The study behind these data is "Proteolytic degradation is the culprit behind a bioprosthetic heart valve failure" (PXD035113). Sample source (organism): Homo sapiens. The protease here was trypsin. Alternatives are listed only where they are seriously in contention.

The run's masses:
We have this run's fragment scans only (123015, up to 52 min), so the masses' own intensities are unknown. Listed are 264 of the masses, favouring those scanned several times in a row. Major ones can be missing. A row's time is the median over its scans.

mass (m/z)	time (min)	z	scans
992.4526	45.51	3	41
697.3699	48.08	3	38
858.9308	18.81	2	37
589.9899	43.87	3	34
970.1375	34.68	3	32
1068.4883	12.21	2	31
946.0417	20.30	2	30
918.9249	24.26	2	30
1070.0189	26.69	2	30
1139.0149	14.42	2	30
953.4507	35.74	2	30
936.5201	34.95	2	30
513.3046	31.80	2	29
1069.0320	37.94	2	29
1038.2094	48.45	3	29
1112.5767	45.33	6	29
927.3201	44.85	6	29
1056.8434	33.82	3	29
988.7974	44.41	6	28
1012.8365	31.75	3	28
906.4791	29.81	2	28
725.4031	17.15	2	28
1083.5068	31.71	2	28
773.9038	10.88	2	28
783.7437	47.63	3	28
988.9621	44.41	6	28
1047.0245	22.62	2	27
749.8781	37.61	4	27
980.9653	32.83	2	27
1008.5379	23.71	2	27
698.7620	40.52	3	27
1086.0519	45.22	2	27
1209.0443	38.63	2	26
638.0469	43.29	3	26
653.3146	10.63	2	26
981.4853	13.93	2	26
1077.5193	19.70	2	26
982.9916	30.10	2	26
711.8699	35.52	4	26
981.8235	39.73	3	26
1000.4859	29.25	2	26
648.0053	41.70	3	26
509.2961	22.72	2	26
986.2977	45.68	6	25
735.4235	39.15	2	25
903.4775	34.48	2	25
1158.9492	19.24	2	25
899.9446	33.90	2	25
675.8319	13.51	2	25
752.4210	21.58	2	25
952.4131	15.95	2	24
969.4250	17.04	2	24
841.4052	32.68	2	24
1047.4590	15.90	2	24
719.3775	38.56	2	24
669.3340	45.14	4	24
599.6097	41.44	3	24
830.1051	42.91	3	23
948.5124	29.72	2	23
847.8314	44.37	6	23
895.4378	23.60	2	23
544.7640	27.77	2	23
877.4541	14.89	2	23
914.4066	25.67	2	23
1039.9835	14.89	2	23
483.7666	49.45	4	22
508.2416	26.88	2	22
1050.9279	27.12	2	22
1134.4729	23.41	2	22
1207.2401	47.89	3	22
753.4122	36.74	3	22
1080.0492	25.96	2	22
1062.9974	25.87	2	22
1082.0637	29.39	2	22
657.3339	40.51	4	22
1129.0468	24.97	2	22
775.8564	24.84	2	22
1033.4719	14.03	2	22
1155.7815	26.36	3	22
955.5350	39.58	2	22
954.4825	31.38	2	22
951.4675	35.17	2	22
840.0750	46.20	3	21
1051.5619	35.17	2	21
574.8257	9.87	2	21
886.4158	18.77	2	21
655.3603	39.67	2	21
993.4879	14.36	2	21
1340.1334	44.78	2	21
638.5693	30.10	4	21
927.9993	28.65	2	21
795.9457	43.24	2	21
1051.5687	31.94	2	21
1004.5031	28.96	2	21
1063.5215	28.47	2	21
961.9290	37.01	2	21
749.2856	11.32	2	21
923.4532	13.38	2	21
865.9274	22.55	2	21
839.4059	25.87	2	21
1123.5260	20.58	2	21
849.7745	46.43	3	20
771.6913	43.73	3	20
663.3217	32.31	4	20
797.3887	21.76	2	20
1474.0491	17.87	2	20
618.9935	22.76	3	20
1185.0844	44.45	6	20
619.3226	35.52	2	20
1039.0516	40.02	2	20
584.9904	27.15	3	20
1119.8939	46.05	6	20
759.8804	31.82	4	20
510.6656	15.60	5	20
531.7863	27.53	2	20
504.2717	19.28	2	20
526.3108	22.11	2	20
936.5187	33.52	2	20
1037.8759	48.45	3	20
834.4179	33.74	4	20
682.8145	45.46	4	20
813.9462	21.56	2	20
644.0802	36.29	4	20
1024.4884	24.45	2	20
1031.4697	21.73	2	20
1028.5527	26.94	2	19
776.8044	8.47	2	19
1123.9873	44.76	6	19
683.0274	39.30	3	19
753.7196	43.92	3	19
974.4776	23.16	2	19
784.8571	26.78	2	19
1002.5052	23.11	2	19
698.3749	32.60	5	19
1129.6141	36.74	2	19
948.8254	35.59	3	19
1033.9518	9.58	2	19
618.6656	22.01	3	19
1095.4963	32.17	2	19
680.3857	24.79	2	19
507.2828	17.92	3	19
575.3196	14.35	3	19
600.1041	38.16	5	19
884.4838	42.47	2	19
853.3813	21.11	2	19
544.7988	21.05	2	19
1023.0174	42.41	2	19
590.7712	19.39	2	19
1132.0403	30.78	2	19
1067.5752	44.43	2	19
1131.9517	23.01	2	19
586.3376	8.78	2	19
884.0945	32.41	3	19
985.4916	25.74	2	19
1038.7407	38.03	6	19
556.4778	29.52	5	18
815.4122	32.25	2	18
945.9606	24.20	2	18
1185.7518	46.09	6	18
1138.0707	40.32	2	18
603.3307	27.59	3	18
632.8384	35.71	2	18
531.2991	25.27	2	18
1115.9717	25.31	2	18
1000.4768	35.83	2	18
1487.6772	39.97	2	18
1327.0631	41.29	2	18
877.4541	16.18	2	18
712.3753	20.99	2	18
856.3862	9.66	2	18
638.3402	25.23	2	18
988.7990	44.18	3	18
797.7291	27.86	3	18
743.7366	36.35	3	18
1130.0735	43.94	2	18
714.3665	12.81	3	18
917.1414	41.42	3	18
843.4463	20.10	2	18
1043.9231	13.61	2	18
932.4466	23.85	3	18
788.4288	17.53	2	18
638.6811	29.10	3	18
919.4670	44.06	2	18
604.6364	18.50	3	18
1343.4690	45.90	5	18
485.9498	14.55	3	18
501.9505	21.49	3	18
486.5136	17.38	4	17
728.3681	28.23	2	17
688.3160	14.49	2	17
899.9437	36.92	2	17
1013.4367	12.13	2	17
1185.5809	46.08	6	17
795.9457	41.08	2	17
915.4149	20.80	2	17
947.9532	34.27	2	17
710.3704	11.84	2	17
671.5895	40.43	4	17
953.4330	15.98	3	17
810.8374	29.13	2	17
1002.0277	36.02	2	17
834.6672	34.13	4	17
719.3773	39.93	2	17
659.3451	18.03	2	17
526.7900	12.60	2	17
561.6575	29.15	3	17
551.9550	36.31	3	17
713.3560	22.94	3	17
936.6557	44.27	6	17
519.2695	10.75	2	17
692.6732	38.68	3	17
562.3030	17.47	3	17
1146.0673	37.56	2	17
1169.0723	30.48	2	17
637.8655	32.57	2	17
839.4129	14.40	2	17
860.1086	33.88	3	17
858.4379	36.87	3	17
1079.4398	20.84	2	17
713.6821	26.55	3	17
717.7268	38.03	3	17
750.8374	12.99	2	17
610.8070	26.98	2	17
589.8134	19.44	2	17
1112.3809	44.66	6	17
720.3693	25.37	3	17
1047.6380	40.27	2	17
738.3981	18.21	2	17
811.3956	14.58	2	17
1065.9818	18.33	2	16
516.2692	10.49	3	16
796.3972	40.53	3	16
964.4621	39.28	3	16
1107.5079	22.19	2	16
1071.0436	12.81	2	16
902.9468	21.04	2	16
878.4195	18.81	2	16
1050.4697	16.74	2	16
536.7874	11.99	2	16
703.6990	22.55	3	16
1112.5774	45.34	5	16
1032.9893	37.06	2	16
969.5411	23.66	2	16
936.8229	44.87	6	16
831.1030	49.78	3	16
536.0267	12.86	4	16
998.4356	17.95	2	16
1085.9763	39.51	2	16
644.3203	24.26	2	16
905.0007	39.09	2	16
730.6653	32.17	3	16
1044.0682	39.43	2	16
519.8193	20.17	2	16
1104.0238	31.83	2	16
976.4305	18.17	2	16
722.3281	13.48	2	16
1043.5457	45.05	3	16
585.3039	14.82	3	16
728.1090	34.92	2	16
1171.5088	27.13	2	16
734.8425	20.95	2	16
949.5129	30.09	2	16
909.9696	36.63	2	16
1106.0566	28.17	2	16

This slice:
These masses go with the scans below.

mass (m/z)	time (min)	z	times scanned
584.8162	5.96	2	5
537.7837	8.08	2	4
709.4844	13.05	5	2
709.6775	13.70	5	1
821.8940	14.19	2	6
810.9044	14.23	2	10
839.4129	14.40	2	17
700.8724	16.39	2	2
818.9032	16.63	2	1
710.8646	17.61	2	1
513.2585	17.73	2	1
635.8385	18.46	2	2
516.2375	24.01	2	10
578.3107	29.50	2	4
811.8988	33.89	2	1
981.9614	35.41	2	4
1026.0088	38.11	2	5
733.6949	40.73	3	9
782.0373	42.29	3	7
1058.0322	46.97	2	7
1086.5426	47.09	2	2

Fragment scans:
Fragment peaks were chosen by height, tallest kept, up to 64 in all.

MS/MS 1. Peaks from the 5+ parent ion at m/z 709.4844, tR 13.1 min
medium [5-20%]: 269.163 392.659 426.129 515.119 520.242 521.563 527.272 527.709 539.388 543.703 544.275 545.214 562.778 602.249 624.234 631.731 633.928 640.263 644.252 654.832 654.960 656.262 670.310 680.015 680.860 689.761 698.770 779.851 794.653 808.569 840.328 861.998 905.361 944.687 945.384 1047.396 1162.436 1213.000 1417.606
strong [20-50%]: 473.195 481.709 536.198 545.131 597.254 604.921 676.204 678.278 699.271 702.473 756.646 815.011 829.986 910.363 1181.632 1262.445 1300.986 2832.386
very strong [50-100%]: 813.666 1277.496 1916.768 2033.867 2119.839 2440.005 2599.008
Likeliest peptide: LRC(cam)NGDNDC(cam)GDFSDEDDC(cam)ESEPRPPC(cam)RDR
Probability correct: 90%
Ion assignments: 527.272 -> y8²⁺, 779.851 -> y12²⁺, 520.242 -> y12³⁺, 678.278 -> y16³⁺, 2119.839 -> y17, 794.653 -> y19³⁺, 813.666 -> y20³⁺, 2599.008 -> y21, 905.361 -> y22³⁺, 544.275 -> b4, 945.384 -> b8, 473.195 -> b8²⁺, 1162.436 -> b10

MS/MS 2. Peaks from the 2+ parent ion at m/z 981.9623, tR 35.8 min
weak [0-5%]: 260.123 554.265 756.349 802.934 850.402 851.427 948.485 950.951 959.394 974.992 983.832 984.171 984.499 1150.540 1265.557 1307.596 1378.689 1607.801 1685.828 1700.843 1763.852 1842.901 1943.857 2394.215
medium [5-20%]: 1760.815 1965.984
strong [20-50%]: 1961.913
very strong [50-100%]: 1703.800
Likeliest peptide: (cam)-TTPPMLDSDGSFFLYSK
Probability correct: 40%
Ion assignments: 948.485 -> y8, 1150.540 -> y10, 1265.557 -> y11, 1703.800 -> y15, 260.123 -> b2, 554.265 -> internal PPMLD

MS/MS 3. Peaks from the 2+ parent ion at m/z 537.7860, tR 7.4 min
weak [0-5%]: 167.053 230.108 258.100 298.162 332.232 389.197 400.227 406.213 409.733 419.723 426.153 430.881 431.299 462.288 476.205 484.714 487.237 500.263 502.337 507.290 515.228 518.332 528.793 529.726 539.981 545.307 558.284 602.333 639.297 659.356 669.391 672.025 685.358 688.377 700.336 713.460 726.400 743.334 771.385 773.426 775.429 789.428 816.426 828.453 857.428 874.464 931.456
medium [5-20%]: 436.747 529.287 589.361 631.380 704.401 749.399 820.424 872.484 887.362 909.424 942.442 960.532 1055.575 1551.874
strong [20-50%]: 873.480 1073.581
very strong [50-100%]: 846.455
Likeliest peptide: EVPC(cam)ASVK(cam)K
Probability correct: 70%
Ion assignments: 332.232 -> y2, 431.299 -> y3, 518.332 -> y4, 589.361 -> y5, 749.399 -> y6, 846.455 -> y7, 743.334 -> b7, 828.453 -> y7-H2O, 515.228 -> internal PC(cam)ASV

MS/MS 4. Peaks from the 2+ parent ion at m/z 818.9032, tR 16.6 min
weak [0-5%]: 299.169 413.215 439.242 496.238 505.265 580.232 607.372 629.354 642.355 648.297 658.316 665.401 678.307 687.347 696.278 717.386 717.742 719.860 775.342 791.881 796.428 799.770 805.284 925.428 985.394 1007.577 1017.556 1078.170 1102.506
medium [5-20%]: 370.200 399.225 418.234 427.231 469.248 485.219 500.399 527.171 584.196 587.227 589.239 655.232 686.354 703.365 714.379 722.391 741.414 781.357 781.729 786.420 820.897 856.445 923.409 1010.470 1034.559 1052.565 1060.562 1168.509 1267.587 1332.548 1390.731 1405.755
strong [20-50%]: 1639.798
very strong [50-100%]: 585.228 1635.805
Likeliest peptide: VQAAVGTSAAPVP(ox)SDNH
Probability correct: 25%
Also possible: VQAAVGTSAAPVPSDNH(ox) (confidence 15%)
Ion assignments, assuming the first: 585.228 -> y5, 781.357 -> y7, 923.409 -> y9, 1010.470 -> y10, 1168.509 -> y12, 1267.587 -> y13, 299.169 -> b3, 370.200 -> b4, 714.379 -> b8, 856.445 -> b10, 1052.565 -> b12, 1034.559 -> b12-H2O

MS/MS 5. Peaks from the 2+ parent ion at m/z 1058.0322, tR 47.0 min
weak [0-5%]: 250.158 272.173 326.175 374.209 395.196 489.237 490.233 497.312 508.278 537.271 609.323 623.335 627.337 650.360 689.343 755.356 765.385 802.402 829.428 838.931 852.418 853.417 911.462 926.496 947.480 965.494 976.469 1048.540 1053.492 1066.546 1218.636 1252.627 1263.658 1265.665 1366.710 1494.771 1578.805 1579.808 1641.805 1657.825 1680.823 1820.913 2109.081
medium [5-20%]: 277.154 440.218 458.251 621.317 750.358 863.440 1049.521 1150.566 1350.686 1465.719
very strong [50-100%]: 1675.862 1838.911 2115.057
Likeliest peptide: YIYPLDSLTWIEYWPR
Probability correct: 99%
Ion assignments: 272.173 -> y2, 458.251 -> y3, 621.317 -> y4, 750.358 -> y5, 863.440 -> y6, 1049.521 -> y7, 1150.566 -> y8, 1263.658 -> y9, 1350.686 -> y10, 1465.719 -> y11, 1578.805 -> y12, 1675.862 -> y13, 1838.911 -> y14, 277.154 -> b2, 440.218 -> b3, 537.271 -> b4, 650.360 -> b5, 765.385 -> b6, 852.418 -> b7, 965.494 -> b8, 1066.546 -> b9, 1252.627 -> b10, 1494.771 -> b12, 1657.825 -> b13, 623.335 -> y9-H2O²⁺, 829.428 -> y13-H2O²⁺, 1820.913 -> y14-H2O, 911.462 -> y14-NH3²⁺, 947.480 -> b8-H2O, 1048.540 -> b9-H2O, 2115.057 -> prec, 374.209 -> internal IYP, 489.237 -> internal YPLD, 627.337 -> internal PLDSLT, 1579.808 -> y12 isotope

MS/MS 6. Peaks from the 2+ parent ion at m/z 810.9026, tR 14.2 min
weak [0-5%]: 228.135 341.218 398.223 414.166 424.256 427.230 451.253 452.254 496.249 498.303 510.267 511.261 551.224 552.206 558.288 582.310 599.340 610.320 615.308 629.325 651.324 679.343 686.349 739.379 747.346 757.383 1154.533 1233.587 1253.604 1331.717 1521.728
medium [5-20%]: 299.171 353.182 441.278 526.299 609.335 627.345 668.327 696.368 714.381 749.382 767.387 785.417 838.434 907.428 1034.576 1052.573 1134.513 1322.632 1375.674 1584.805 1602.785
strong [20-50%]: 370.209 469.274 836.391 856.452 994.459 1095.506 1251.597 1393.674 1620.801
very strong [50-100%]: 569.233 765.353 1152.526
Likeliest peptide: VQAAVGTSAAPVPSDNH
Probability correct: 99%
Ion assignments: 569.233 -> y5, 765.353 -> y7, 836.391 -> y8, 907.428 -> y9, 994.459 -> y10, 1095.506 -> y11, 1152.526 -> y12, 1251.597 -> y13, 1322.632 -> y14, 1393.674 -> y15, 1521.728 -> y16, 228.135 -> b2, 299.171 -> b3, 370.209 -> b4, 469.274 -> b5, 526.299 -> b6, 627.345 -> b7, 714.381 -> b8, 785.417 -> b9, 856.452 -> b10, 1052.573 -> b12, 551.224 -> y5-H2O, 552.206 -> y5-NH3, 747.346 -> y7-H2O, 1134.513 -> y12-H2O, 1233.587 -> y13-H2O, 353.182 -> b4-NH3, 452.254 -> b5-NH3, 609.335 -> b7-H2O, 610.320 -> b7-NH3, 696.368 -> b8-H2O, 838.434 -> b10-H2O, 498.303 -> a6, 1620.801 -> prec

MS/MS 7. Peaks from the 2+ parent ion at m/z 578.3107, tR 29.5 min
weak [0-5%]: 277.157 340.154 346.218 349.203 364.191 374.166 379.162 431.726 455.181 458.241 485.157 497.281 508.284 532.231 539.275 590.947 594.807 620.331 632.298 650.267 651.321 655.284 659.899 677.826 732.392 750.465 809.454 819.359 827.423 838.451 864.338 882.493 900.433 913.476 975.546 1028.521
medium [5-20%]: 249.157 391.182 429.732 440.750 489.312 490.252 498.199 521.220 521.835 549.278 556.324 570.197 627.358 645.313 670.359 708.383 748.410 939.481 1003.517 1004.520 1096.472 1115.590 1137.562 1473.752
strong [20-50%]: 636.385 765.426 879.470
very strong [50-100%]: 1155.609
Likeliest peptide: YINEFSVRK
Probability correct: 98%
Ion assignments: 489.312 -> y4, 636.385 -> y5, 765.426 -> y6, 879.470 -> y7, 277.157 -> b2, 431.726 -> y7-NH3²⁺, 249.157 -> a2

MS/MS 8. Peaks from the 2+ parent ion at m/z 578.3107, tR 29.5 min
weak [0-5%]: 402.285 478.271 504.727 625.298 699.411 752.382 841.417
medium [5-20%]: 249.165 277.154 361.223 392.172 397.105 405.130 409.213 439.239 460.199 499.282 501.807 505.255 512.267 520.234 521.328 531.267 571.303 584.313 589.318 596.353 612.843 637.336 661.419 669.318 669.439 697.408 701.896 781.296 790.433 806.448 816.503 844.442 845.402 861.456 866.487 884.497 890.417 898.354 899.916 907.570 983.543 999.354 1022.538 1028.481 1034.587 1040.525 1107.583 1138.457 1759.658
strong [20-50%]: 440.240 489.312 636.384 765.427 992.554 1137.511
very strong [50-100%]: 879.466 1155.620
The same precursor as scan 7 and at about the same time. Recurring here: scan 7's b2, y4, y5, y6 and y7.
Likeliest peptide: YINEFSVRK
Probability correct: 99%
Ion assignments: 402.285 -> y3, 489.312 -> y4, 636.384 -> y5, 765.427 -> y6, 879.466 -> y7, 440.240 -> y7²⁺, 992.554 -> y8, 277.154 -> b2, 520.234 -> b4, 505.255 -> b8²⁺, 861.456 -> y7-H2O, 1155.620 -> prec

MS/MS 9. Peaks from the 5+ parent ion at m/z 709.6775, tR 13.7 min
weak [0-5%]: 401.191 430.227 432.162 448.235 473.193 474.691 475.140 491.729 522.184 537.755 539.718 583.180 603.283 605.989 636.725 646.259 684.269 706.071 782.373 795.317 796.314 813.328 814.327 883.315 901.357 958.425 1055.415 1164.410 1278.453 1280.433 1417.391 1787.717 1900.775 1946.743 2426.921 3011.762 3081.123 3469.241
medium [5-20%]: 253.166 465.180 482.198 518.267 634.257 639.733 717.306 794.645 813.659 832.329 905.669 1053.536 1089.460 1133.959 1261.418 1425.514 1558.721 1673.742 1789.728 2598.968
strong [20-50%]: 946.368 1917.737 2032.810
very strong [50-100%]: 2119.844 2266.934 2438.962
Relative to scan 1, the neutral mass is about 0.97 Da heavier. Recurring here: that scan's y17, y19³⁺, y20³⁺ and y21. Shifted by that mass: that scan's b8 to 946.368.
Likeliest peptide: LRC(cam)N(deam)GDNDC(cam)GDFSDEDDC(cam)ESEPRPPC(cam)RDR
Probability correct: 85%
Ion assignments: 1053.536 -> y8, 1673.742 -> y13, 2032.810 -> y16, 2119.844 -> y17, 2266.934 -> y18, 1133.959 -> y18²⁺, 794.645 -> y19³⁺, 2438.962 -> y20, 813.659 -> y20³⁺, 2598.968 -> y21, 430.227 -> b3, 717.306 -> b6, 946.368 -> b8, 1278.453 -> b11, 639.733 -> b11²⁺, 1425.514 -> b12, 782.373 -> y6-H2O, 518.267 -> y8-H2O²⁺, 1900.775 -> y15-NH3, 253.166 -> b2-NH3, 813.328 -> b7-H2O, 814.327 -> b7-NH3, 465.180 -> b8-NH3²⁺, 1261.418 -> b11-NH3, 3081.123 -> b26-H2O, 706.071 -> prec-H2O⁵⁺

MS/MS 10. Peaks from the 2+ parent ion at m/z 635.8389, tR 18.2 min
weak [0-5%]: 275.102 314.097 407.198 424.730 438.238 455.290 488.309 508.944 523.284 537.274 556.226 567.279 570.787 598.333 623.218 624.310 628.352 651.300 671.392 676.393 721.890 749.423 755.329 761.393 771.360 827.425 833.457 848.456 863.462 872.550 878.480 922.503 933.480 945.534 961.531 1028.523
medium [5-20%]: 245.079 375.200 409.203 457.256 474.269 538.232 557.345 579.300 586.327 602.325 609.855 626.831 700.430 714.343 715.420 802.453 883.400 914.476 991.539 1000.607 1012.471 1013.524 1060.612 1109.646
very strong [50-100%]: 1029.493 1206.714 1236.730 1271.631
Likeliest peptide: LKN(deam)SLFEYQK
Probability correct: 99%
Ion assignments: 438.238 -> y3, 567.279 -> y4, 714.343 -> y5, 827.425 -> y6, 914.476 -> y7, 1029.493 -> y8, 579.300 -> y9²⁺, 833.457 -> b7, 1012.471 -> y8-NH3, 570.787 -> y9-NH3²⁺, 626.831 -> prec-H2O²⁺

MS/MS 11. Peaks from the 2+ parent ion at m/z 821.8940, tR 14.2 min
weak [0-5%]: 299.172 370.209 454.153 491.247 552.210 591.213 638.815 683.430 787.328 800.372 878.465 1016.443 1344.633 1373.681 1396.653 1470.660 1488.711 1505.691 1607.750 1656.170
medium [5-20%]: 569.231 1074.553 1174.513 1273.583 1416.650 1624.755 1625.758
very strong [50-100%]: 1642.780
Likeliest peptide: VQAAVGTSAAPVPSDNH, carrying a sodium ion in place of a proton (+21.982 Da) at an undetermined site
Probability correct: 40%
Ion assignments: 591.213 -> y5, 787.328 -> y7, 1016.443 -> y10, 1174.513 -> y12, 1273.583 -> y13, 299.172 -> b3, 370.209 -> b4, 1373.681 -> b15, 1642.780 -> prec

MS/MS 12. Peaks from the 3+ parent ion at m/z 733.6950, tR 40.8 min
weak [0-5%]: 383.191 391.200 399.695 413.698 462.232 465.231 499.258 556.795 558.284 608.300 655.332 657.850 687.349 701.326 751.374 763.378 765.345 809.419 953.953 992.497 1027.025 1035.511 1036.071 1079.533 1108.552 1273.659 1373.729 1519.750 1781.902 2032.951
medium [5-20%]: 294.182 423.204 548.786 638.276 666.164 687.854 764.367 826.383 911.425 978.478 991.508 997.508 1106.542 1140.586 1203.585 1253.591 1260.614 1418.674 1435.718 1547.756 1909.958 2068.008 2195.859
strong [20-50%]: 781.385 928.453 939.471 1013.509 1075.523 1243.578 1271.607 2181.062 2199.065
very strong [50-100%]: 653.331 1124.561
Likeliest peptide: MSAQTHGLLGQFFQPFDFK
Probability correct: 99%
Ion assignments: 294.182 -> y2, 653.331 -> y5, 781.385 -> y6, 391.200 -> y6²⁺, 928.453 -> y7, 1075.523 -> y8, 1203.585 -> y9, 1260.614 -> y10, 687.349 -> y11²⁺, 1781.902 -> y15, 1909.958 -> y16, 2068.008 -> y18, 826.383 -> b8, 413.698 -> b8²⁺, 939.471 -> b9, 1124.561 -> b11, 1271.607 -> b12, 1418.674 -> b13, 763.378 -> y6-H2O, 764.367 -> y6-NH3, 911.425 -> y7-NH3, 1243.578 -> y10-NH3, 638.276 -> b6-H2O, 978.478 -> b10-H2O, 1106.542 -> b11-H2O, 1253.591 -> b12-H2O, 701.326 -> b13-NH3²⁺, 2199.065 -> prec, 423.204 -> internal QFF

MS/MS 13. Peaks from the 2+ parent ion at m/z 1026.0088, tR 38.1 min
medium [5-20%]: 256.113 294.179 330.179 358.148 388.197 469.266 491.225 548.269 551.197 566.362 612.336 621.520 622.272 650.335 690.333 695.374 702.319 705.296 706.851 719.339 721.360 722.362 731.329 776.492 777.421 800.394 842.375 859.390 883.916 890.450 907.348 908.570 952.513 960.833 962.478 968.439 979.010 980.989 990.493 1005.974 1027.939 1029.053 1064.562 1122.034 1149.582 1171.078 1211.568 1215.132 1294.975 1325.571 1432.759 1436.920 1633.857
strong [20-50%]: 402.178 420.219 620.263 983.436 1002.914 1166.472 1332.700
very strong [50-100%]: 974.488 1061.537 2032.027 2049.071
Likeliest peptide: (cam)-NTFAEVTGLSPGVTYYFK
Probability correct: 35%
Ion assignments: 294.179 -> y2, 721.360 -> y5, 974.488 -> y8, 1061.537 -> y9, 1332.700 -> y12, 491.225 -> b4, 620.263 -> b5, 719.339 -> b6, 990.493 -> b9, 402.178 -> b3-H2O, 702.319 -> b6-NH3, 859.390 -> b8-H2O

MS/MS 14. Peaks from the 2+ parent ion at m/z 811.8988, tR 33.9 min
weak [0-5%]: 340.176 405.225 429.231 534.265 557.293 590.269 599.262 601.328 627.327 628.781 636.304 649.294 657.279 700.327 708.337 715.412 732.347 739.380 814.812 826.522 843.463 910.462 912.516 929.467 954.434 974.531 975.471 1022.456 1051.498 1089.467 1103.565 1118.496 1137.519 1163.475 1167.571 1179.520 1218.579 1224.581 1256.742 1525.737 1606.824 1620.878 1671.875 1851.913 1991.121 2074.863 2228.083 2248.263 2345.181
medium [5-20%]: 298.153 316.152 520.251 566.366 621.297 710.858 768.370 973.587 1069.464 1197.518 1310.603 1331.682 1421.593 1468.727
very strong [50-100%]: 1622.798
Likeliest peptide: PGHLDEMQLDIQAR
Probability correct: 90%
Ion assignments: 715.412 -> y6, 843.463 -> y7, 1103.565 -> y9, 1218.579 -> y10, 1331.682 -> y11, 1468.727 -> y12, 1525.737 -> y13, 405.225 -> b4, 520.251 -> b5, 649.294 -> b6, 1118.496 -> b10-H2O, 621.297 -> a6, 1622.798 -> prec

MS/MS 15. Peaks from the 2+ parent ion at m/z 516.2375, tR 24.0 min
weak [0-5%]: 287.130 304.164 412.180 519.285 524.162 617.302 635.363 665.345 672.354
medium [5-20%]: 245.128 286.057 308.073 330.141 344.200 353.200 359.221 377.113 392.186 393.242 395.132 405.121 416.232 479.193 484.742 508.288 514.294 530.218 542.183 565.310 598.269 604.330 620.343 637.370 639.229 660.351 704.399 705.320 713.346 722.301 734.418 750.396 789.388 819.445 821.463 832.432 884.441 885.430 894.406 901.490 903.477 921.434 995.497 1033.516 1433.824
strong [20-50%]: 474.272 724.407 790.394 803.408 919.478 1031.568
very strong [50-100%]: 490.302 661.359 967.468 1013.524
Likeliest peptide: M(ox)C(cam)SFPFVK
Probability correct: 99%
Ion assignments: 393.242 -> y3, 490.302 -> y4, 637.370 -> y5, 724.407 -> y6, 884.441 -> y7, 308.073 -> b2, 542.183 -> b4, 639.229 -> b5, 620.343 -> y5-NH3, 524.162 -> b4-H2O, 722.301 -> b6-CH4SO

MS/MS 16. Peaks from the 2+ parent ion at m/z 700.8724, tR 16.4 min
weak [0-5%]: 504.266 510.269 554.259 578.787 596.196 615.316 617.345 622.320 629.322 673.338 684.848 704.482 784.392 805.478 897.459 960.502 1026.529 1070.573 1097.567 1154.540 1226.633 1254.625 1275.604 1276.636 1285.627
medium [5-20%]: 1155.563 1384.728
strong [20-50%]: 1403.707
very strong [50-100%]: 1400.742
Likeliest peptide: RQLQEELEEVK
Probability correct: 90%
Ion assignments: 504.266 -> y4, 617.345 -> y5, 784.392 -> b6, 1026.529 -> b8, 1155.563 -> b9, 1254.625 -> b10, 1226.633 -> y10-H2O, 1400.742 -> prec

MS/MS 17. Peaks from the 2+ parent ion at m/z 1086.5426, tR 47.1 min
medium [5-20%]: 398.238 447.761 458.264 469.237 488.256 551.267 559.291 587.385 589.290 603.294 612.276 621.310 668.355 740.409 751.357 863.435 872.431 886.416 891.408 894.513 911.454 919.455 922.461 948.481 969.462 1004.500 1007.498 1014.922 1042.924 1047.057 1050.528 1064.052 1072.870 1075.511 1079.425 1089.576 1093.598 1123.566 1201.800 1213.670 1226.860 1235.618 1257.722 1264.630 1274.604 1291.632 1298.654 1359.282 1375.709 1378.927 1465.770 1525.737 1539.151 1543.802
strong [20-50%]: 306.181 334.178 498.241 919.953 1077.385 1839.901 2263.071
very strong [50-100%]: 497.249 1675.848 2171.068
Likeliest peptide: (cam)-YIYPLDSLTWIEYWPR
Probability correct: 40%
Ion assignments: 621.310 -> y4, 863.435 -> y6, 1675.848 -> y13, 919.953 -> y14²⁺, 334.178 -> b2, 497.249 -> b3, 1123.566 -> b9, 911.454 -> y14-NH3²⁺, 891.408 -> b7-H2O, 1004.500 -> b8-H2O, 1291.632 -> b10-H2O, 306.181 -> a2, 469.237 -> a3

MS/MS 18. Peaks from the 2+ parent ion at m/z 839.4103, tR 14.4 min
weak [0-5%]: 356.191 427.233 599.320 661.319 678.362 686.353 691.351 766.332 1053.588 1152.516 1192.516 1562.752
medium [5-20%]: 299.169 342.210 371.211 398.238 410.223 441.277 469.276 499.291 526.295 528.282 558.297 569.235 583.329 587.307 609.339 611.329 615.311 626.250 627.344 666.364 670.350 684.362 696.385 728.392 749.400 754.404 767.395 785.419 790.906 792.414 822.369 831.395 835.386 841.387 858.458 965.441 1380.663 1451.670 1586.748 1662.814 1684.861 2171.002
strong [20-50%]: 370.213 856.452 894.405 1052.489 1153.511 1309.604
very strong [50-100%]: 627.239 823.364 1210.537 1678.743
Likeliest peptide: VQAAVGTSAAPVPSDNH(cam)
Probability correct: 50%
Also possible: VQAAVGTSAAPVPSD(cam)NH (confidence 25%)
Ion assignments, assuming the first: 626.250 -> y5, 822.369 -> y7, 1152.516 -> y11, 299.169 -> b3, 370.213 -> b4, 469.276 -> b5, 526.295 -> b6, 627.344 -> b7, 785.419 -> b9, 856.452 -> b10, 1192.516 -> y12-NH3, 609.339 -> b7-H2O, 767.395 -> b9-H2O, 342.210 -> a4, 441.277 -> a5

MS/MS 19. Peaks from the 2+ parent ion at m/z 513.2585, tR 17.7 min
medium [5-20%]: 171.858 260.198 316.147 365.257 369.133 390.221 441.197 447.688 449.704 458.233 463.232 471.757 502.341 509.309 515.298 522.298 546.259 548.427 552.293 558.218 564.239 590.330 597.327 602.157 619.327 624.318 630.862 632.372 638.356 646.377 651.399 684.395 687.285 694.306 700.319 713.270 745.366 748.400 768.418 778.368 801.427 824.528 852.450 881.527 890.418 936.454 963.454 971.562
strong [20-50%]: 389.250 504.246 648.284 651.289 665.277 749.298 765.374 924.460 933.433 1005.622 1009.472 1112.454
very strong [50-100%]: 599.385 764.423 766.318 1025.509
Likeliest peptide: TC(cam)NKFDLK
Probability correct: 95%
Ion assignments: 260.198 -> y2, 522.298 -> y4, 764.423 -> y6, 924.460 -> y7, 651.289 -> b5, 766.318 -> b6, 632.372 -> y5-H2O, 749.298 -> b6-NH3, 504.246 -> prec-H2O²⁺, 1025.509 -> prec

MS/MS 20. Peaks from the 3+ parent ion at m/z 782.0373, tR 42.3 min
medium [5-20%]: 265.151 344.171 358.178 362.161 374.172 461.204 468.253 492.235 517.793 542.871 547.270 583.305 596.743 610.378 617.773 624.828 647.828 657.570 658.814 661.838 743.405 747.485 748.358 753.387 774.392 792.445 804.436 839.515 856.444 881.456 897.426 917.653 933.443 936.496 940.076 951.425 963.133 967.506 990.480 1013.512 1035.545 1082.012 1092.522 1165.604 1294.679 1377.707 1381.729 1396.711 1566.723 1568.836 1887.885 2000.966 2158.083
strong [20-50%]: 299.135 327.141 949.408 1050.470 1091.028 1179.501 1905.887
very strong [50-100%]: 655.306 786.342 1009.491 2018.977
Likeliest peptide: YYILRPEVMETYMYMWR
Probability correct: 99%
Ion assignments: 492.235 -> y3, 655.306 -> y4, 786.342 -> y5, 949.408 -> y6, 1050.470 -> y7, 1179.501 -> y8, 1009.491 -> y15²⁺, 1091.028 -> y16²⁺, 468.253 -> b7²⁺, 517.793 -> b8²⁺, 1165.604 -> b9, 583.305 -> b9²⁺, 647.828 -> b10²⁺, 344.171 -> y2-NH3, 1887.885 -> y14-NH3, 2000.966 -> y15-NH3, 1082.012 -> y16-H2O²⁺, 1377.707 -> b11-H2O, 299.135 -> a2, 461.204 -> internal VMET

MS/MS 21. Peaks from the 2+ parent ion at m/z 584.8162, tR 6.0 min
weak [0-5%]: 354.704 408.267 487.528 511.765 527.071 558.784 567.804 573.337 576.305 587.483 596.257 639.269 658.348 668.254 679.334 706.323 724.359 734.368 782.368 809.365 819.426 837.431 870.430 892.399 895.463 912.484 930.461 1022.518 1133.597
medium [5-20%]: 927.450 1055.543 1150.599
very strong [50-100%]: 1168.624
Likeliest peptide: LKGHC(cam)QLGQK
Probability correct: 99%
Ion assignments: 573.337 -> y5, 870.430 -> y7, 927.450 -> y8, 1055.543 -> y9, 724.359 -> b6, 1022.518 -> b9, 511.765 -> b9²⁺, 819.426 -> b7-H2O, 576.305 -> prec-NH3²⁺, 1168.624 -> prec

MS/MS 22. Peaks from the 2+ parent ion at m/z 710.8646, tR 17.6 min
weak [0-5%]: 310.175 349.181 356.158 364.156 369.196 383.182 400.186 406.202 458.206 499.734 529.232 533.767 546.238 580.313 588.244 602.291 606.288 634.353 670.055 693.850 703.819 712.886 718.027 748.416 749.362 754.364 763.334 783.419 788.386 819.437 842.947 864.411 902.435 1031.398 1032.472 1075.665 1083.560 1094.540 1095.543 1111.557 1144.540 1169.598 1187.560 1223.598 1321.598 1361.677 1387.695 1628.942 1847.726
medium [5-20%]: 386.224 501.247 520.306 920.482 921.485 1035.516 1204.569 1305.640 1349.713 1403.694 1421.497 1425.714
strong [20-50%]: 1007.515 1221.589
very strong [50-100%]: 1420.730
Likeliest peptide: AKWDTANNPLYK
Probability correct: 99%
Ion assignments: 310.175 -> y2, 520.306 -> y4, 634.353 -> y5, 819.437 -> y7, 920.482 -> y8, 1035.516 -> y9, 1221.589 -> y10, 386.224 -> b3, 501.247 -> b4, 602.291 -> b5, 499.734 -> b9²⁺, 1111.557 -> b10, 1204.569 -> y10-NH3, 369.196 -> b3-NH3, 1094.540 -> b10-NH3, 1083.560 -> a10, 921.485 -> y8 isotope, 1095.543 -> b10-NH3 isotope

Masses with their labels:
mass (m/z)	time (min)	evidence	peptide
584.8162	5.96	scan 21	LKGHC(cam)QLGQK
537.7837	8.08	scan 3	EVPC(cam)ASVK(cam)K (uncertain)
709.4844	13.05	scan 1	LRC(cam)NGDNDC(cam)GDFSDEDDC(cam)ESEPRPPC(cam)RDR
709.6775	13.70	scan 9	LRC(cam)N(deam)GDNDC(cam)GDFSDEDDC(cam)ESEPRPPC(cam)RDR
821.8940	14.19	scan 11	VQAAVGTSAAPVPSDNH + a sodium ion in place of a proton (+21.982 Da) (site open) (only a guess)
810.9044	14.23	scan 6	VQAAVGTSAAPVPSDNH
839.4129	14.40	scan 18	VQAAVGTSAAPVPSDNH(cam) (only a guess)
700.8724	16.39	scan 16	RQLQEELEEVK
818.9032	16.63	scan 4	VQAAVGTSAAPVP(ox)SDNH (only a guess)
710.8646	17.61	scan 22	AKWDTANNPLYK
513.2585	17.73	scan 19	TC(cam)NKFDLK
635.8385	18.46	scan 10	LKN(deam)SLFEYQK
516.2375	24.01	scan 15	M(ox)C(cam)SFPFVK
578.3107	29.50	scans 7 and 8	YINEFSVRK
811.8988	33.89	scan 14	PGHLDEMQLDIQAR
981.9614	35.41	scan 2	(cam)-TTPPMLDSDGSFFLYSK (only a guess)
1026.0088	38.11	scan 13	(cam)-NTFAEVTGLSPGVTYYFK (only a guess)
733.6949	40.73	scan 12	MSAQTHGLLGQFFQPFDFK
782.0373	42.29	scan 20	YYILRPEVMETYMYMWR
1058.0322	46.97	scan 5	YIYPLDSLTWIEYWPR
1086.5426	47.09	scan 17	(cam)-YIYPLDSLTWIEYWPR (only a guess)